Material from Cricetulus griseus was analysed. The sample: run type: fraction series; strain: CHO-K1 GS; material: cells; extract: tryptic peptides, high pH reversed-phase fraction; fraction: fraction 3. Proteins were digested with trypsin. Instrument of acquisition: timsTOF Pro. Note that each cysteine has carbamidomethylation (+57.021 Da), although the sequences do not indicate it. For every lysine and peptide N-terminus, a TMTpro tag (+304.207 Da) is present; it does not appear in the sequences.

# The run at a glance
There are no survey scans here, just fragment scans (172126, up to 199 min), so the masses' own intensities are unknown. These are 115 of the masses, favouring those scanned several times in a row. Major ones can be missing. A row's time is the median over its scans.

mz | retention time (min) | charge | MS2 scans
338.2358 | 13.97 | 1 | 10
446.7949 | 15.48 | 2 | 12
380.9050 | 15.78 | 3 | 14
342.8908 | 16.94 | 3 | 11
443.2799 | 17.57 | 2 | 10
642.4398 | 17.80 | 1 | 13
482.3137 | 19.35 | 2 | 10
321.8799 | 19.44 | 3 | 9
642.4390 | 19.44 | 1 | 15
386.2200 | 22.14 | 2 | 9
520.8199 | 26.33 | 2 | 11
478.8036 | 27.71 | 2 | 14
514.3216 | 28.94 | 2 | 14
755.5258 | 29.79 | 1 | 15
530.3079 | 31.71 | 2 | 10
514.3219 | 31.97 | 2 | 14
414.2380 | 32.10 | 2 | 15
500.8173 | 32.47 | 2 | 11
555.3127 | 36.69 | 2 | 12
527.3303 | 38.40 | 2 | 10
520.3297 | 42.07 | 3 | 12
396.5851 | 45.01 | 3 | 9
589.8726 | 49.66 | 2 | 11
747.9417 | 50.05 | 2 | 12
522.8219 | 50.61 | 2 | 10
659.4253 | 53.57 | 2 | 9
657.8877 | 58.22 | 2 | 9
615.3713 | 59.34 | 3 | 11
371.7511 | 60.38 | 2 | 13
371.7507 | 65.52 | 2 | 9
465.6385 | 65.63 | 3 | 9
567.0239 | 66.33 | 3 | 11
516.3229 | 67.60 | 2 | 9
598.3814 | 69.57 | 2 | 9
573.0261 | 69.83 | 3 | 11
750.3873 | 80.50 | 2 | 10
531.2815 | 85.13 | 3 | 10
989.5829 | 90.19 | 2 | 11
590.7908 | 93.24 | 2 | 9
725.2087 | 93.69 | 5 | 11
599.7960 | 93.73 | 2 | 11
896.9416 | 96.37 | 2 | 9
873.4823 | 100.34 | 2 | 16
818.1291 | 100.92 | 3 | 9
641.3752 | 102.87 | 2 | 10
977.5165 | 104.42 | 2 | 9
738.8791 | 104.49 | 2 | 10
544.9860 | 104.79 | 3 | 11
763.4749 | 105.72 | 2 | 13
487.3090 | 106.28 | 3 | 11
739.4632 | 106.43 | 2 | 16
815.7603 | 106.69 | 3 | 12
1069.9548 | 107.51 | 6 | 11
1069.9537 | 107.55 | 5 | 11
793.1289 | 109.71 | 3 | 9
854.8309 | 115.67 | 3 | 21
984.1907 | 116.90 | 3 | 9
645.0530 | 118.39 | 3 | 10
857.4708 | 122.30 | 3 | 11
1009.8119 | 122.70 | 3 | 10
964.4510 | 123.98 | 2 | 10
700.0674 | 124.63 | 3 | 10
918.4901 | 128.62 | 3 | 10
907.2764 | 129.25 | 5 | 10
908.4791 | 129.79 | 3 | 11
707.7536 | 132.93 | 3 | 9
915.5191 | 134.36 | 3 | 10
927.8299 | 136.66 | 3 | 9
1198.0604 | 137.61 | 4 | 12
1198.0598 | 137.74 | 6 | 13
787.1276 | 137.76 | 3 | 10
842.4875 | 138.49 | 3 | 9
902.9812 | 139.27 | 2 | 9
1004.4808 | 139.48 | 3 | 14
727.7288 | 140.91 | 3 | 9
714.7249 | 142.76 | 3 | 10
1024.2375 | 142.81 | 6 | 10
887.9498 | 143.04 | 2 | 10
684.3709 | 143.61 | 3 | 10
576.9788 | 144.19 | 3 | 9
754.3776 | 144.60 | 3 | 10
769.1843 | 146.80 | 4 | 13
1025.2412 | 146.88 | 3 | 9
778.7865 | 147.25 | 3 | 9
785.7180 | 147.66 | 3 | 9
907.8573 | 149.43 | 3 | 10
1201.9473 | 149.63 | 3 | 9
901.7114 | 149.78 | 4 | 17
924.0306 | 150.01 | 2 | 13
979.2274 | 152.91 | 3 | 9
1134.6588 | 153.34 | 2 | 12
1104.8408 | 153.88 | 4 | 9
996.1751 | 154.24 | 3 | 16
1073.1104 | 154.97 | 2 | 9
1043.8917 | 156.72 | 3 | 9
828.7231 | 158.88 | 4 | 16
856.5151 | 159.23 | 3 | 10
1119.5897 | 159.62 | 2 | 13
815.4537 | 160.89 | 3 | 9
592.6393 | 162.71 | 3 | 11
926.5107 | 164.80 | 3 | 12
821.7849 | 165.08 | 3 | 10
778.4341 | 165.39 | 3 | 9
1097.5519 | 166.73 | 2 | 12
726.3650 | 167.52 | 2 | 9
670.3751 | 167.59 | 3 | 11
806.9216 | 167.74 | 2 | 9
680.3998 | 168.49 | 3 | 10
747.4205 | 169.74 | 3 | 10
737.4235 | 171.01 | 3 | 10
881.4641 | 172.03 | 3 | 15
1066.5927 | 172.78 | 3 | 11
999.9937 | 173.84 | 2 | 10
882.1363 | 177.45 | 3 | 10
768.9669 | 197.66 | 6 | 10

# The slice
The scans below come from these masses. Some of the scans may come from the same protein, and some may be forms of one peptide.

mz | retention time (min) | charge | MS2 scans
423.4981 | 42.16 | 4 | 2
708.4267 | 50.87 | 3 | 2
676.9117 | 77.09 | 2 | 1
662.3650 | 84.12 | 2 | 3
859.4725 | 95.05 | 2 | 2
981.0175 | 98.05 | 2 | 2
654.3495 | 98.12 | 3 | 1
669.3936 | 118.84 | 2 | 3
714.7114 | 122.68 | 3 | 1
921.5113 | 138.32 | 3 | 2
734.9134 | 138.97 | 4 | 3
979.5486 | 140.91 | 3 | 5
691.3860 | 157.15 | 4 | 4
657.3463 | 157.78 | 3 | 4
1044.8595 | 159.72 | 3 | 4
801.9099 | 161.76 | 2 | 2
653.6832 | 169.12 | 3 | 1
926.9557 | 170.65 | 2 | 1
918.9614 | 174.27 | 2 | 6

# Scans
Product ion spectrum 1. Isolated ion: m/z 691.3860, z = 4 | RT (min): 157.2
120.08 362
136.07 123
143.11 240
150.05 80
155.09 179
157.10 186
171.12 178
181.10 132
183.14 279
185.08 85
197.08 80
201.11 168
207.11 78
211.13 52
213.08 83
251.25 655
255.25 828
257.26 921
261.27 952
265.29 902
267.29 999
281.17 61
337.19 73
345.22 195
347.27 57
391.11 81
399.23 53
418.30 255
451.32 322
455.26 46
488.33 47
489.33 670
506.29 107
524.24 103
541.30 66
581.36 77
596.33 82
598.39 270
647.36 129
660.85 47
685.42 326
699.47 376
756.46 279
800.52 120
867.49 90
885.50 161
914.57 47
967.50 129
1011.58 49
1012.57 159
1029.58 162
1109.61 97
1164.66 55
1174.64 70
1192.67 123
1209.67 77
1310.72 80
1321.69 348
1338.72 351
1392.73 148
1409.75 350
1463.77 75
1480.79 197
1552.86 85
Top hit: LAPITNDPT(-18.01)EAAAVGAVEASFK
Conf.: 65%
Not ruled out: LAPITNDPTE(-18.01)AAAVGAVEASFK 15%; LAPITND(-18.01)PTEAAAVGAVEASFK 5%
Localization is not certain.
Ions assigned for the leading candidate:
120.08: F immonium
418.30: b1
451.32: y1
489.33: b2
581.36: y2-NH3
598.39: y2
685.42: y3
699.47: b4
756.46: y4
800.52: b5
885.50: y5
914.57: b6
1011.58: b7-H2O
1029.58: b7
1109.61: b8-NH3
1209.67: b9
1310.72: a10
1321.69: b10-NH3
1338.72: b10
1392.73: b11-NH3
1409.75: b11
1463.77: b12-NH3
1480.79: b12

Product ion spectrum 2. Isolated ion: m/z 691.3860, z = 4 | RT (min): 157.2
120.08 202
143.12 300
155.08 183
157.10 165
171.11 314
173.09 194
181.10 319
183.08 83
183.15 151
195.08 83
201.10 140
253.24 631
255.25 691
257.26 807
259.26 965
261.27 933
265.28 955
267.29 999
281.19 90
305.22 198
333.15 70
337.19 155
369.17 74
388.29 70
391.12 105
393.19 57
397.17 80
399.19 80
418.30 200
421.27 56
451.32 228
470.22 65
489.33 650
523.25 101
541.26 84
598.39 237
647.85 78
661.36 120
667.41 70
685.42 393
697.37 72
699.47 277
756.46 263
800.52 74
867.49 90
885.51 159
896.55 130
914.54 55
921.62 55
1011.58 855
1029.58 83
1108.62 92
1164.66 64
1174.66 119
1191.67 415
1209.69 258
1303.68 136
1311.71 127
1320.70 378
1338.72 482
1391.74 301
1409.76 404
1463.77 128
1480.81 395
Top hit: LAPITND(-18.01)PTEAAAVGAVEASFK
Conf.: 60%
Not ruled out: LAPIT(-18.01)NDPTEAAAVGAVEASFK 20%; LAPITNDPT(-18.01)EAAAVGAVEASFK 5%
Localization is not certain.
Ions assigned for the leading candidate:
120.08: F immonium
143.12: internal AV-CO
157.10: internal VG
171.11: internal AV
399.19: internal PTEA
418.30: b1
451.32: y1
470.22: internal PTEAA
489.33: b2
523.25: internal PITND(-18.01)
541.26: internal PTEAAA
598.39: y2
667.41: y3-H2O
685.42: y3
699.47: b4
756.46: y4
800.52: b5
867.49: y5-H2O
885.51: y5
896.55: b6-H2O
1011.58: b7
1108.62: b8
1191.67: b9-H2O
1320.70: b10-H2O
1338.72: b10
1391.74: b11-H2O
1409.76: b11
1463.77: b12-NH3
1480.81: b12

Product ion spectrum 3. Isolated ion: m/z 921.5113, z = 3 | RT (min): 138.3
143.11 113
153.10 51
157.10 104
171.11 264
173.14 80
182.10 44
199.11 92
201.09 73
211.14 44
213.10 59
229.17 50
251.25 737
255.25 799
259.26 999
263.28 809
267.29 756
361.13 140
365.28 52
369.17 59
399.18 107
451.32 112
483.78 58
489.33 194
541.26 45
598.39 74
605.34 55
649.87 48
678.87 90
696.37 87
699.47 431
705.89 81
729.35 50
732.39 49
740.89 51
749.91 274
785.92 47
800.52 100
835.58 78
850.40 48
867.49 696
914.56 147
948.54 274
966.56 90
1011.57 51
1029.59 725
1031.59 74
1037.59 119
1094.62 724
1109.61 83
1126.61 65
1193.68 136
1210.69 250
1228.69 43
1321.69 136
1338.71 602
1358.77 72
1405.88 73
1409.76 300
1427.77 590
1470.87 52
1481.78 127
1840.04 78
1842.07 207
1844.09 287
Top hit: LAPITNDPTEAAAVGAVEAS(-18.01)FK
Conf.: 55%
Not ruled out: LAPITNDPTEAAAVGAVE(-18.01)ASFK 30%
Localization is not certain.
Ions assigned for the leading candidate:
171.11: internal AV
199.11: internal PT
201.09: internal EA
369.17: internal VEAS(-18.01)
399.18: internal PTEA
451.32: y1
483.78: y6++
489.33: b2
541.26: internal PITND
598.39: y2
699.47: b4
800.52: b5
867.49: y5
914.56: b6
948.54: y6-H2O
966.56: y6
1029.59: b7
1037.59: y7
1094.62: y8
1109.61: b8-NH3
1193.68: y9
1338.71: b10-H2O
1409.76: b11-H2O
1427.77: b11
1481.78: b12-NH3

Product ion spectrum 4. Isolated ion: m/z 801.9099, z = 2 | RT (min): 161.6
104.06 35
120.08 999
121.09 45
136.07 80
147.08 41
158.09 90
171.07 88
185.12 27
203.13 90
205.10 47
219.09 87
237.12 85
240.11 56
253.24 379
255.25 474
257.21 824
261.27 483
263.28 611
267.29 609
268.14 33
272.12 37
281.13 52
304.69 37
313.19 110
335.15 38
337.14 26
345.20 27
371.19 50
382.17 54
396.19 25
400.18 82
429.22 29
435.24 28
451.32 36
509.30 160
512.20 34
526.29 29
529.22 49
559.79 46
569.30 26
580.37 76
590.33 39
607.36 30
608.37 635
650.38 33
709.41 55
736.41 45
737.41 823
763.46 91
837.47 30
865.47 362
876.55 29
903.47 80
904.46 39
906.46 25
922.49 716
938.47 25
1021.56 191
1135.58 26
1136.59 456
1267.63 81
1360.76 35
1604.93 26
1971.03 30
Top hit: FGVEQGVDMVFA
Conf.: 99%
Not ruled out: -
Ions assigned:
104.06: M immonium
120.08: F immonium
237.12: y2
272.12: internal GVD
400.18: internal QGVD
509.30: b2
580.37: a3
608.37: b3
709.41: a4
737.41: b4
837.47: a5
865.47: b5
922.49: b6
1021.56: b7
1136.59: b8
1267.63: b9

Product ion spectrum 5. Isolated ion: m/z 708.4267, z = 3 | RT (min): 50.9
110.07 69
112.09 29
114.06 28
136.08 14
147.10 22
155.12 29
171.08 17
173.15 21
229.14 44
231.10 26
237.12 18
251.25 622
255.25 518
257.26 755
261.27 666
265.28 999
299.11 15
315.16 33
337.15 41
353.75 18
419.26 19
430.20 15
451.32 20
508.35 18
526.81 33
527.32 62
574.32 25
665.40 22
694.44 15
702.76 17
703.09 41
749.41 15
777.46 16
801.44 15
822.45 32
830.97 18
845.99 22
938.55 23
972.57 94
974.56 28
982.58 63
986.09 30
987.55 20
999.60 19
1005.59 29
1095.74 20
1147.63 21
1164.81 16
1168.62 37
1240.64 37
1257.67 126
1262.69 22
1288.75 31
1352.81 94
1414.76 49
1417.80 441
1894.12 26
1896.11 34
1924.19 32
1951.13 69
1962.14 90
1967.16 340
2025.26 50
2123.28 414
Top hit: KAEDVHEVRK
Conf.: 85%
Not ruled out: -
Ions assigned:
110.07: H immonium
112.09: R-NH3 immonium
353.75: y3++
451.32: y1
526.81: b4++
527.32: y6-H2O++
702.76: prec-NH3+++
703.09: prec-NH3+++ iso1
1288.75: b6
1417.80: b7
2123.28: prec

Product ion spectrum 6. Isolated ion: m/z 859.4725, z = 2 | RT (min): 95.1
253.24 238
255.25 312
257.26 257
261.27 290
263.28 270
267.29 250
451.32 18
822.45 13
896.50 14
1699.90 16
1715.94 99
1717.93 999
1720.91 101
Top hit: CIMLSGETAK
Conf.: 60%
Not ruled out: -
Ions assigned:
451.32: y1
822.45: b4
896.50: y6

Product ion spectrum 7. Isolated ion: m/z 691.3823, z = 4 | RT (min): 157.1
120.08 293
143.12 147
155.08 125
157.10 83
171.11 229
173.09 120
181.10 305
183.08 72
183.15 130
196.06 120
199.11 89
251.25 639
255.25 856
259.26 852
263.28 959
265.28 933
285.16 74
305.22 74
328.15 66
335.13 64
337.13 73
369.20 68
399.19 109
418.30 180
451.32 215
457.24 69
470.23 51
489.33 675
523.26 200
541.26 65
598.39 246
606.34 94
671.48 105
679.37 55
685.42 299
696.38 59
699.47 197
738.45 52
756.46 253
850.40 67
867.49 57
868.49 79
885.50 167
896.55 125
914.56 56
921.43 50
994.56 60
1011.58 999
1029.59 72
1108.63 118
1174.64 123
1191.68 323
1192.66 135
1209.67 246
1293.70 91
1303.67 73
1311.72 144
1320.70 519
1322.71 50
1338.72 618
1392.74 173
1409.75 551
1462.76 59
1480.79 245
Top hit: LAPITND(-18.01)PTEAAAVGAVEASFK
Conf.: 65%
Not ruled out: LAPIT(-18.01)NDPTEAAAVGAVEASFK 20%
Localization is not certain.
Ions assigned for the leading candidate:
120.08: F immonium
143.12: internal AV-CO
171.11: internal AV
181.10: internal PT-H2O
199.11: internal PT
305.22: tag ion
328.15: internal PTE
418.30: b1
451.32: y1
470.23: internal PTEAA
489.33: b2
541.26: internal PTEAAA
598.39: y2
606.34: y9++
671.48: a4
685.42: y3
699.47: b4
738.45: y4-H2O
756.46: y4
867.49: y5-H2O
885.50: y5
896.55: b6-H2O
914.56: b6
994.56: b7-NH3
1011.58: b7
1108.63: b8
1191.68: b9-H2O
1320.70: b10-H2O
1338.72: b10
1392.74: b11-NH3
1409.75: b11
1480.79: b12

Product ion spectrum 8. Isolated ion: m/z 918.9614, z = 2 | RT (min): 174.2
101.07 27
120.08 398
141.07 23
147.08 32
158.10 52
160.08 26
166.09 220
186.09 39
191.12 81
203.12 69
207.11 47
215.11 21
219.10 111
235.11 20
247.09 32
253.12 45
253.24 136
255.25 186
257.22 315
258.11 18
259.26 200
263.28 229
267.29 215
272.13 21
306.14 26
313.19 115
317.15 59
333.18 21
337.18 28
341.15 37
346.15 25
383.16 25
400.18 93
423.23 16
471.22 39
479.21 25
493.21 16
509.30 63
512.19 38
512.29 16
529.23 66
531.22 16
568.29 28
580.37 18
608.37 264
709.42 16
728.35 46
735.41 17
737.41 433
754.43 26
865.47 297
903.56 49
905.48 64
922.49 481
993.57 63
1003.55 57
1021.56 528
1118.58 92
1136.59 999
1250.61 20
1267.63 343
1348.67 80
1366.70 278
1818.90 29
Against scan 4, the neutral mass is about 234.10 Da heavier. Shared peaks include scan 4's b2, b3, b4, b5, b6, b7, b8 and b9. Shifted by that mass: that scan's y2 to 471.22 (y4 here).
Top hit: FGVEQGVDMVFASF
Conf.: 99%
Not ruled out: -
Ions assigned:
120.08: F immonium
166.09: y1
235.11: y2-H2O
253.12: y2
258.11: internal EQ
306.14: y3-H2O
400.18: internal QGVD
471.22: y4
493.21: internal DMVF
509.30: b2
580.37: a3
608.37: b3
709.42: a4
737.41: b4
865.47: b5
922.49: b6
993.57: a7
1003.55: b7-H2O
1021.56: b7
1118.58: b8-H2O
1136.59: b8
1250.61: b9-NH3
1267.63: b9
1366.70: b10

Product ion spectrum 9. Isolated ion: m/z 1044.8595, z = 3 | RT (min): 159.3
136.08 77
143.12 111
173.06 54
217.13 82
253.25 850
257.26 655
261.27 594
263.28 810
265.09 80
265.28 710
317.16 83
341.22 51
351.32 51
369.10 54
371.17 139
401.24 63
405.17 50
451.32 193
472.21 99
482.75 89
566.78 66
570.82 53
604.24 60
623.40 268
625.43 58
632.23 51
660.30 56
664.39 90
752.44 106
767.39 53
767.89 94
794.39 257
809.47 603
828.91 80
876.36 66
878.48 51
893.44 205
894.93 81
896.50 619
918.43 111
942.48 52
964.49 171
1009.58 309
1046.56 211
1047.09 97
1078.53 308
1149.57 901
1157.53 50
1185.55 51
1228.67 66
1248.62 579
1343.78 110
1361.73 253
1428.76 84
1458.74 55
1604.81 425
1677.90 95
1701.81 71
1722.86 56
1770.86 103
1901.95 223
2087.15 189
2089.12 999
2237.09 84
Top hit: AESSDVANAVLDGADCIMLSGETAK
Conf.: 99%
Not ruled out: -
Ions assigned:
405.17: internal CIM
451.32: y1
570.82: y8++
623.40: y3
752.44: y4
794.39: b5
809.47: y5
828.91: y13++
878.48: y6-H2O
893.44: b6
896.50: y6
964.49: b7
1009.58: y7
1078.53: b8
1149.57: b9
1248.62: b10
1361.73: b11
1458.74: b12-H2O
1604.81: b14
1701.81: b15-H2O
2237.09: b19

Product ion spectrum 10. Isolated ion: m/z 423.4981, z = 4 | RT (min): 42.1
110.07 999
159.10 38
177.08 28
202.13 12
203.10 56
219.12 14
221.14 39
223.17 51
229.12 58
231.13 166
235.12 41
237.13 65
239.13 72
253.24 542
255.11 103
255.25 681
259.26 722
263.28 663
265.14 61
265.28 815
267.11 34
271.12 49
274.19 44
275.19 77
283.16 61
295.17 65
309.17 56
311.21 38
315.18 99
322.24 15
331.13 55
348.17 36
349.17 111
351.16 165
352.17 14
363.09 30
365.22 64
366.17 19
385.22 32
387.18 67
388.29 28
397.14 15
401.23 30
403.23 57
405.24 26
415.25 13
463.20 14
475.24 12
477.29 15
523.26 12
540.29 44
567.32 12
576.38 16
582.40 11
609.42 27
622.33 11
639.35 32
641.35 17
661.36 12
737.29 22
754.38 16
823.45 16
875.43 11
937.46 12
Top hit: KAEDVHEVR
Conf.: 99%
Not ruled out: -
Ions assigned:
110.07: H immonium
274.19: y2
385.22: y3-H2O
403.23: y3
523.26: y4-NH3
540.29: y4
622.33: y5-NH3
639.35: y5
754.38: y6

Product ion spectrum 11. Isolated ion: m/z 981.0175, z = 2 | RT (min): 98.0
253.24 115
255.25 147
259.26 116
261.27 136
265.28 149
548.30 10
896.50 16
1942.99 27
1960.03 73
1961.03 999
Top hit: GADCIMLSGETAK
Conf.: 60%
Not ruled out: -
Ions assigned:
548.30: b3
896.50: y6
1961.03: prec

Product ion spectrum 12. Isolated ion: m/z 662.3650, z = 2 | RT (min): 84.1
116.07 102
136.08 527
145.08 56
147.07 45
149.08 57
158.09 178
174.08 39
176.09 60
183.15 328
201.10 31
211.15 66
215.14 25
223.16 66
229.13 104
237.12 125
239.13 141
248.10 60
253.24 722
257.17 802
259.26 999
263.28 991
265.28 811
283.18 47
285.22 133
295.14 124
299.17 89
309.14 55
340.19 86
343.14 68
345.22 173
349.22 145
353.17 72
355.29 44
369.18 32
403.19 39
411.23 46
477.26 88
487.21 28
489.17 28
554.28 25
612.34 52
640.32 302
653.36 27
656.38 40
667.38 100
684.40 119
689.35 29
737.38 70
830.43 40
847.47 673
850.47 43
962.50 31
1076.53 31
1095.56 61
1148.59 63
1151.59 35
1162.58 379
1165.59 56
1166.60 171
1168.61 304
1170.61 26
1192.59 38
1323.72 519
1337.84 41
Top hit: GDYPLEAVR
Conf.: 99%
Not ruled out: -
Ions assigned:
136.08: Y immonium
158.09: y1-NH3
345.22: y3
477.26: b2
612.34: a3
640.32: b3
653.36: prec-H2O++
667.38: y6-NH3
684.40: y6
737.38: b4
830.43: y7-NH3
847.47: y7
850.47: b5
962.50: y8
1323.72: prec

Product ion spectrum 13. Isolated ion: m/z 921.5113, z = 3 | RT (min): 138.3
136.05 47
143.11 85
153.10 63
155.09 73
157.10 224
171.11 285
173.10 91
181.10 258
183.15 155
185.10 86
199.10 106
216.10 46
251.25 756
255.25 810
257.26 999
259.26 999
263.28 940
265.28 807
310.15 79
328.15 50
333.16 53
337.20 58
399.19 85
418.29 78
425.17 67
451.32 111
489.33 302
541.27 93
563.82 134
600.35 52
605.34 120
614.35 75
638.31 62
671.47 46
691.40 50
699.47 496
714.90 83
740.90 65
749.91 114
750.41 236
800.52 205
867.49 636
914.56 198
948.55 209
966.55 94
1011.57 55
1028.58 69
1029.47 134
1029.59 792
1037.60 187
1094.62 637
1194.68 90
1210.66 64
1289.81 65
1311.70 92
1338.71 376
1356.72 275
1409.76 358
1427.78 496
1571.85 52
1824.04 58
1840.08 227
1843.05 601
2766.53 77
Top hit: LAPITNDPTEAAAVGAVEAS(-18.01)FK
Conf.: 55%
Not ruled out: LAPITNDPTEAAAVGAVE(-18.01)ASFK 30%
Localization is not certain.
Ions assigned for the leading candidate:
328.15: internal PTE
399.19: internal PTEA
418.29: b1
451.32: y1
489.33: b2
671.47: a4
699.47: b4
800.52: b5
867.49: y5
914.56: b6
948.55: y6-H2O
966.55: y6
1011.57: b7-H2O
1029.59: b7
1037.60: y7
1094.62: y8
1210.66: b9-NH3
1338.71: b10-H2O
1356.72: b10
1409.76: b11-H2O
1427.78: b11

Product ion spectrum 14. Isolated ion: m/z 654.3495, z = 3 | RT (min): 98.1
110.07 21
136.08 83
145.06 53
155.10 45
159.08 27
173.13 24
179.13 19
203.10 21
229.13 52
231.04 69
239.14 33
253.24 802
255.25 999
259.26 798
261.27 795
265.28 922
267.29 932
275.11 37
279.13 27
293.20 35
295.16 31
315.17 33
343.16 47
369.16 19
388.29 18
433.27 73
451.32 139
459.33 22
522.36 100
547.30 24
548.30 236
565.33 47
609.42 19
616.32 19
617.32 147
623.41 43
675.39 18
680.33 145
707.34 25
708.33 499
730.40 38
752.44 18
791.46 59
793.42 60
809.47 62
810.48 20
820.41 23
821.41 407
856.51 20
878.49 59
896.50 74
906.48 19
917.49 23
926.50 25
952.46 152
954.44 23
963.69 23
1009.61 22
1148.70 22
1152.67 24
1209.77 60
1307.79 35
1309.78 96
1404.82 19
Against scan 9, the neutral mass is about 1171.53 Da lighter. Shared peaks include that scan's y1, y3, y4, y5 and y6. Shifted by that mass: scan 9's b14 to 433.27 (b2 here).
Top hit: GADCIMLSGETAK
Conf.: 99%
Not ruled out: -
Ions assigned:
433.27: b2
451.32: y1
522.36: y2
548.30: b3
623.41: y3
680.33: a4
708.33: b4
752.44: y4
791.46: y5-H2O
793.42: a5
809.47: y5
821.41: b5
878.49: y6-H2O
896.50: y6
952.46: b6

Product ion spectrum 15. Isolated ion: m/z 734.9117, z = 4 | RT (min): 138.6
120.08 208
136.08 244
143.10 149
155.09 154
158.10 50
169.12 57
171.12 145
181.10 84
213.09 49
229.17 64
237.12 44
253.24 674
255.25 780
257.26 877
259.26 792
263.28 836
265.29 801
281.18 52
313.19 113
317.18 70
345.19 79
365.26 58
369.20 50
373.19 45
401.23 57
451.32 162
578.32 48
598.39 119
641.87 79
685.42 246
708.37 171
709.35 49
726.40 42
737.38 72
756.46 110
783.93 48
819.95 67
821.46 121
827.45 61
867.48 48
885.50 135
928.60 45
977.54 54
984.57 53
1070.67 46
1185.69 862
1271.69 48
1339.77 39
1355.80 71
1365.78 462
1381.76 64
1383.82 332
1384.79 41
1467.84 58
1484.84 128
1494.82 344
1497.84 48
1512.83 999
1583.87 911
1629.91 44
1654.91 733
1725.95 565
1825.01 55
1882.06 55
Top hit: RLAPITNDPTEAAAVGAVEASFK
Conf.: 99%
Not ruled out: -
Ions assigned:
120.08: F immonium
313.19: internal AAAV
451.32: y1
598.39: y2
641.87: b9++
685.42: y3
756.46: y4
783.93: b12-NH3++
867.48: y5-H2O
885.50: y5
984.57: y6
1070.67: b7
1185.69: b8
1365.78: b10-H2O
1484.84: a11
1494.82: b11-H2O
1512.83: b11
1583.87: b12
1654.91: b13
1725.95: b14
1825.01: b15

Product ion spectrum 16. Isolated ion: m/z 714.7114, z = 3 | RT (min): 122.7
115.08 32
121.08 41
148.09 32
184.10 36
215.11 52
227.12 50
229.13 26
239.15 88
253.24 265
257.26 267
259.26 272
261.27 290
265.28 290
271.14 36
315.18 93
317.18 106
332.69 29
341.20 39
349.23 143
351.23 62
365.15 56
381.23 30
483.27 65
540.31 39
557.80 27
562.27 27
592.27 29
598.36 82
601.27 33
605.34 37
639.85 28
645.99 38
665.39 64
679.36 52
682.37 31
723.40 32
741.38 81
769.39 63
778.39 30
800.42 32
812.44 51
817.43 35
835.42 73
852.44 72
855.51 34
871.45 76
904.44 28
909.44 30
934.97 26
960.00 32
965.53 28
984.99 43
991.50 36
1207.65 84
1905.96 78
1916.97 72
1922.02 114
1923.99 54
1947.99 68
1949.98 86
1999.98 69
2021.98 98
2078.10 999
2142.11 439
Top hit: RFDEILEASDGIM(+15.99)VAR
Conf.: 90%
Not ruled out: -
Ions assigned:
229.13: y2-NH3
483.27: b5++
598.36: y6-CH4SO
605.34: y5
639.85: b8++
723.40: b3
769.39: b11++
800.42: y8-CH4SO
835.42: b4-NH3
852.44: b4
871.45: y9-CH4SO
965.53: b5
1207.65: b7
1949.98: b15-H2O
2142.11: prec

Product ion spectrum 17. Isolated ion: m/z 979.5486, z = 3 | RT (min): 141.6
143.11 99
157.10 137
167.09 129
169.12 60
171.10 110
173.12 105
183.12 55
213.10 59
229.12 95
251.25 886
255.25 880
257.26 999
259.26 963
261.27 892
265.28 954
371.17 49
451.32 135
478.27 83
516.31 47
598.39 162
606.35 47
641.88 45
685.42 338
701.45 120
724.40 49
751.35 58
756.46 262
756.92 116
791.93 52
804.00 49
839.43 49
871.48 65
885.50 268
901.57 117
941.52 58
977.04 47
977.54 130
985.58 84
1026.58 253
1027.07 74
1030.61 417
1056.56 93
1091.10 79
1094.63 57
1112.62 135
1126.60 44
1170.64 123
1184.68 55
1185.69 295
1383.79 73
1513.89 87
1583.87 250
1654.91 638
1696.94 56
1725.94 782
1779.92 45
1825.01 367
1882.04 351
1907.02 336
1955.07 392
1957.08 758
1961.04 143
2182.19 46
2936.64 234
The same neutral mass as scan 15, at another charge, but 3 min later. Recurring here: that scan's b13, b14, b15, y1, y2, y3, y4 and y5.
Top hit: RLAPITNDPTEAAAVGAVEASFK
Conf.: 99%
Not ruled out: -
Ions assigned:
451.32: y1
598.39: y2
606.35: y9++
641.88: b9++
685.42: y3
756.46: y4
756.92: b11++
885.50: y5
941.52: b16++
977.04: b17++
1026.58: b18++
1091.10: b19++
1094.63: y8-H2O
1112.62: y8
1126.60: b20++
1185.69: b8
1383.79: b10
1583.87: b12
1654.91: b13
1725.94: b14
1825.01: b15
1882.04: b16
2936.64: prec

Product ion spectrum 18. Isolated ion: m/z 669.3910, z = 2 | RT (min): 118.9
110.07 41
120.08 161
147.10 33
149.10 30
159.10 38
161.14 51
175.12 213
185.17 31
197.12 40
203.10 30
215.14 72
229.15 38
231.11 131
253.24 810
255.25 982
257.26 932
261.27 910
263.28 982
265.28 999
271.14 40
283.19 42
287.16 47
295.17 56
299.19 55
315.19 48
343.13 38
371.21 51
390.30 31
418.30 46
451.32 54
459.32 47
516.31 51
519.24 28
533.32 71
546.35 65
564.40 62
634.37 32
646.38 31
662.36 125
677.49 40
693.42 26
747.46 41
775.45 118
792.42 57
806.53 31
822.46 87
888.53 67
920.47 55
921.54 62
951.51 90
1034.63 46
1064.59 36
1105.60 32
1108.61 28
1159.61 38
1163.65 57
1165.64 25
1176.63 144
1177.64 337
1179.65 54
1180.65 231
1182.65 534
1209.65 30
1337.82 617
Top hit: LQFEELVR
Conf.: 90%
Not ruled out: -
Ions assigned:
120.08: F immonium
175.12: y1
390.30: a1
418.30: b1
516.31: y4
546.35: b2
693.42: b3
792.42: y6
822.46: b4
920.47: y7
951.51: b5
1064.59: b6
1163.65: b7

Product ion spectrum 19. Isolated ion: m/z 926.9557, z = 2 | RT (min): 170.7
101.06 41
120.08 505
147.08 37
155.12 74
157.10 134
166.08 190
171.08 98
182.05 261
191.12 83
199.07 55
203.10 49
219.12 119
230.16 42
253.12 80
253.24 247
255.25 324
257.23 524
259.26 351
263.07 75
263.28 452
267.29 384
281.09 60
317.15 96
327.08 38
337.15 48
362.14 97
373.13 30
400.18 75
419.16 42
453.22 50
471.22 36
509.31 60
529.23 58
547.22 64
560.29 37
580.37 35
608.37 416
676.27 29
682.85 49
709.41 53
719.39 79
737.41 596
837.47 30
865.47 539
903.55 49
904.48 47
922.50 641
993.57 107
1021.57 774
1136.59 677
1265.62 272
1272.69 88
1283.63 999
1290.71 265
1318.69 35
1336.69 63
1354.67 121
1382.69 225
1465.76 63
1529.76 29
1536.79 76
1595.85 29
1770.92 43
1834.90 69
Compared with scan 8, this peptide measures about 15.99 Da heavier. Recurring here: scan 8's b4, b5, b6, b7, b8, y1, y2 and y4. Moved by the same mass: that scan's b9 to 1283.63, b10 to 1382.69.
Top hit: FGVEQGVDM(+15.99)VFASF
Conf.: 99%
Not ruled out: -
Ions assigned:
120.08: F immonium
157.10: internal GV
166.08: y1
253.12: y2
263.07: internal DM(+15.99)
400.18: internal QGVD
419.16: internal GVDM(+15.99)
471.22: y4
509.31: b2
580.37: a3
608.37: b3
737.41: b4
837.47: a5
865.47: b5
904.48: b6-H2O
922.50: b6
993.57: a7
1021.57: b7
1136.59: b8
1265.62: b9-H2O
1283.63: b9
1318.69: b10-CH4SO
1382.69: b10
1465.76: b11-CH4SO
1529.76: b11
1536.79: b12-CH4SO

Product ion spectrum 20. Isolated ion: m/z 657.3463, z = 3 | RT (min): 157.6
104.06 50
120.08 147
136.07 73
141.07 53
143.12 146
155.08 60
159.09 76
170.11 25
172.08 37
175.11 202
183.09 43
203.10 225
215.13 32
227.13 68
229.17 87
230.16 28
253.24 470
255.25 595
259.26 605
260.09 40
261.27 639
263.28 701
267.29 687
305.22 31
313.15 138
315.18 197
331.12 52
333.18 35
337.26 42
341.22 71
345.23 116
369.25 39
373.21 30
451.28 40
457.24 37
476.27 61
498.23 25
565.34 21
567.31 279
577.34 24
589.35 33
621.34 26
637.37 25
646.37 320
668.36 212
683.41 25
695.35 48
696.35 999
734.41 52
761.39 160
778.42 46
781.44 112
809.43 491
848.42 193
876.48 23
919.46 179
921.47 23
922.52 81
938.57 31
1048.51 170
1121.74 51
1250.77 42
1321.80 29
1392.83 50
Top hit: FDEILEASDGIMVAR
Conf.: 99%
Not ruled out: -
Ions assigned:
120.08: F immonium
260.09: internal SDG
315.18: y6-NH3++
331.12: internal ASDG
345.23: y3
567.31: b2
589.35: y5
646.37: y6
668.36: a3
696.35: b3
761.39: y7
781.44: a4
809.43: b4
848.42: y8
919.46: y9
922.52: b5
1048.51: y10

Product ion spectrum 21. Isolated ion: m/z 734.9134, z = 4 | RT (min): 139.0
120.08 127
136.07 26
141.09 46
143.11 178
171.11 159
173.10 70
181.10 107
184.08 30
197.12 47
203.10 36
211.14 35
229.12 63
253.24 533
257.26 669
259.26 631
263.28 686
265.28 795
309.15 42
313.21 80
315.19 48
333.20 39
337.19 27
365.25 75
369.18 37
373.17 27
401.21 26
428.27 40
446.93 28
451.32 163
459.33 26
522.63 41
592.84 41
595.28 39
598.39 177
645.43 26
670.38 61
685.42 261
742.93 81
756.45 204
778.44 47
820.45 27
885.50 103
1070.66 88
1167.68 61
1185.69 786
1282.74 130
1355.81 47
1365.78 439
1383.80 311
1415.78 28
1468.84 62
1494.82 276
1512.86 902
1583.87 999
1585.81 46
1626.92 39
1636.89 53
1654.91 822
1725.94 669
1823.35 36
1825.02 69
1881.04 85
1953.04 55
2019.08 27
The same neutral mass as scan 17, in a different charge state, but 3 min earlier. Shared peaks include scan 17's b13, b14, b15, y1, y2, y3, y4 and y5.
Top hit: RLAPITNDPTEAAAVGAVEASFK
Conf.: 99%
Not ruled out: -
Ions assigned:
120.08: F immonium
171.11: internal AV
211.14: internal PI
229.12: internal VE
373.17: internal TEAA
451.32: y1
598.39: y2
645.43: b3
685.42: y3
756.45: y4
885.50: y5
1070.66: b7
1167.68: b8-H2O
1185.69: b8
1282.74: b9
1365.78: b10-H2O
1383.80: b10
1494.82: b11-H2O
1512.86: b11
1583.87: b12
1626.92: a13
1636.89: b13-H2O
1654.91: b13
1725.94: b14
1825.02: b15
1953.04: b17

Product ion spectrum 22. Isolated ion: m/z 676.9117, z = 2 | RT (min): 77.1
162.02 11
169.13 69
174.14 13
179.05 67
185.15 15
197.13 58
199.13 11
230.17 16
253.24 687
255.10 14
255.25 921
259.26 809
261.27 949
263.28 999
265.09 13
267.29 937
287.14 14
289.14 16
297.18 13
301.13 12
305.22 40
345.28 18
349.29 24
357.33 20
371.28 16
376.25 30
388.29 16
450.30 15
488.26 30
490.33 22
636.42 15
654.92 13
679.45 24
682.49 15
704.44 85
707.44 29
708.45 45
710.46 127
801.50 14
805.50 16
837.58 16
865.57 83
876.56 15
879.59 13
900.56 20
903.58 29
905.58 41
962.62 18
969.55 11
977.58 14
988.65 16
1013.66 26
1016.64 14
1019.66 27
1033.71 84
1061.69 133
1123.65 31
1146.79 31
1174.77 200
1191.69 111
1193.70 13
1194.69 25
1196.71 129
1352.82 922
Top hit: AGKPVIC
Conf.: 50%
Not ruled out: -
Ions assigned:
179.05: y1
305.22: tag ion
376.25: b1
488.26: y4
837.58: a3
865.57: b3
962.62: b4
977.58: y6
1061.69: b5
1146.79: a6
1174.77: b6
1352.82: prec

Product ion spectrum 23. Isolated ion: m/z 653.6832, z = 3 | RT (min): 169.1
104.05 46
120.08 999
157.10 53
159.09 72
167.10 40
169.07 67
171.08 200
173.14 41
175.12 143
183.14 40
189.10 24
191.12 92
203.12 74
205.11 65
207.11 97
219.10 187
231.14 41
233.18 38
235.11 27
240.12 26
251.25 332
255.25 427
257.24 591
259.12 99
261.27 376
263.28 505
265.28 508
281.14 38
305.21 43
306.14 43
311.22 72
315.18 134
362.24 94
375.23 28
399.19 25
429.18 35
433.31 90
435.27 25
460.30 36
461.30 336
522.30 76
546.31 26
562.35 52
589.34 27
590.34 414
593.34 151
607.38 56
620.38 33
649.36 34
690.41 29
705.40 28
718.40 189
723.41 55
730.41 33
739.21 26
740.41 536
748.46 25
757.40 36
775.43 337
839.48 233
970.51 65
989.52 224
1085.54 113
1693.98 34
Top hit: GVEQGVDMVFASFIR
Conf.: 99%
Not ruled out: -
Ions assigned:
104.05: M immonium
120.08: F immonium
157.10: internal GV
175.12: y1
207.11: internal SF-CO
235.11: internal SF
306.14: internal FAS
362.24: b1
433.31: a2
435.27: y3
461.30: b2
522.30: y4
562.35: a3
590.34: b3
593.34: y5
690.41: a4
718.40: b4
740.41: y6
775.43: b5
839.48: y7
970.51: y8
989.52: b7
1085.54: y9

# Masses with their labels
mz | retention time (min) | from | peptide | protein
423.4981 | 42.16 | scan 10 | KAEDVHEVR | Pyruvate kinase (A0A098KXC0)
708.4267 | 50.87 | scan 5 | KAEDVHEVRK | Pyruvate kinase (A0A098KXC0)
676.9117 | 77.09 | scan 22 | AGKPVIC (only a guess) | Pyruvate kinase (A0A098KXC0), if the peptide is right
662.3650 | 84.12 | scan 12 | GDYPLEAVR | Pyruvate kinase (A0A098KXC0)
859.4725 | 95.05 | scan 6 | CIMLSGETAK (uncertain) | Pyruvate kinase (A0A098KXC0), if the peptide is right
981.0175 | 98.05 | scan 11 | GADCIMLSGETAK (uncertain) | Pyruvate kinase (A0A098KXC0), if the peptide is right
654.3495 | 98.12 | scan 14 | GADCIMLSGETAK | Pyruvate kinase (A0A098KXC0)
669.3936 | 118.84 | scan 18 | LQFEELVR | Pyruvate kinase (A0A098KXC0)
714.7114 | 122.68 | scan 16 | RFDEILEASDGIM(+15.99)VAR | Pyruvate kinase (A0A098KXC0)
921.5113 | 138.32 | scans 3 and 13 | LAPITNDPTEAAAVGAVEAS(-18.01)FK (site uncertain) | Pyruvate kinase (A0A098KXC0)
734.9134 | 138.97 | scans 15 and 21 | RLAPITNDPTEAAAVGAVEASFK | Pyruvate kinase (A0A098KXC0)
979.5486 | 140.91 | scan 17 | RLAPITNDPTEAAAVGAVEASFK | Pyruvate kinase (A0A098KXC0)
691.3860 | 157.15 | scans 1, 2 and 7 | LAPITND(-18.01)PTEAAAVGAVEASFK (site uncertain) | Pyruvate kinase (A0A098KXC0)
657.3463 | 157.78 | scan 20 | FDEILEASDGIMVAR | Pyruvate kinase (A0A098KXC0)
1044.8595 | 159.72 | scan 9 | AESSDVANAVLDGADCIMLSGETAK | Pyruvate kinase (A0A098KXC0)
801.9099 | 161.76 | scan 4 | FGVEQGVDMVFA | Pyruvate kinase (A0A098KXC0)
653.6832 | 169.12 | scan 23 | GVEQGVDMVFASFIR | Pyruvate kinase (A0A098KXC0)
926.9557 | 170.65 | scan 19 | FGVEQGVDM(+15.99)VFASF | Pyruvate kinase (A0A098KXC0)
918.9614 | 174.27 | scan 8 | FGVEQGVDMVFASF | Pyruvate kinase (A0A098KXC0)

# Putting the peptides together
- Scans 1, 2, 3, 4, 5, 7, 8, 9, 10, 12, 13, 14, 15, 16, 17, 18, 19, 20, 21 and 23: 13 peptides of Pyruvate kinase (H671_4g13041, A0A098KXC0). These scans cover residues 337-362, 385-400, 476-509, 526-533 and 614-636 of its 745 residues. Scans 6, 11 and 22 may belong here too.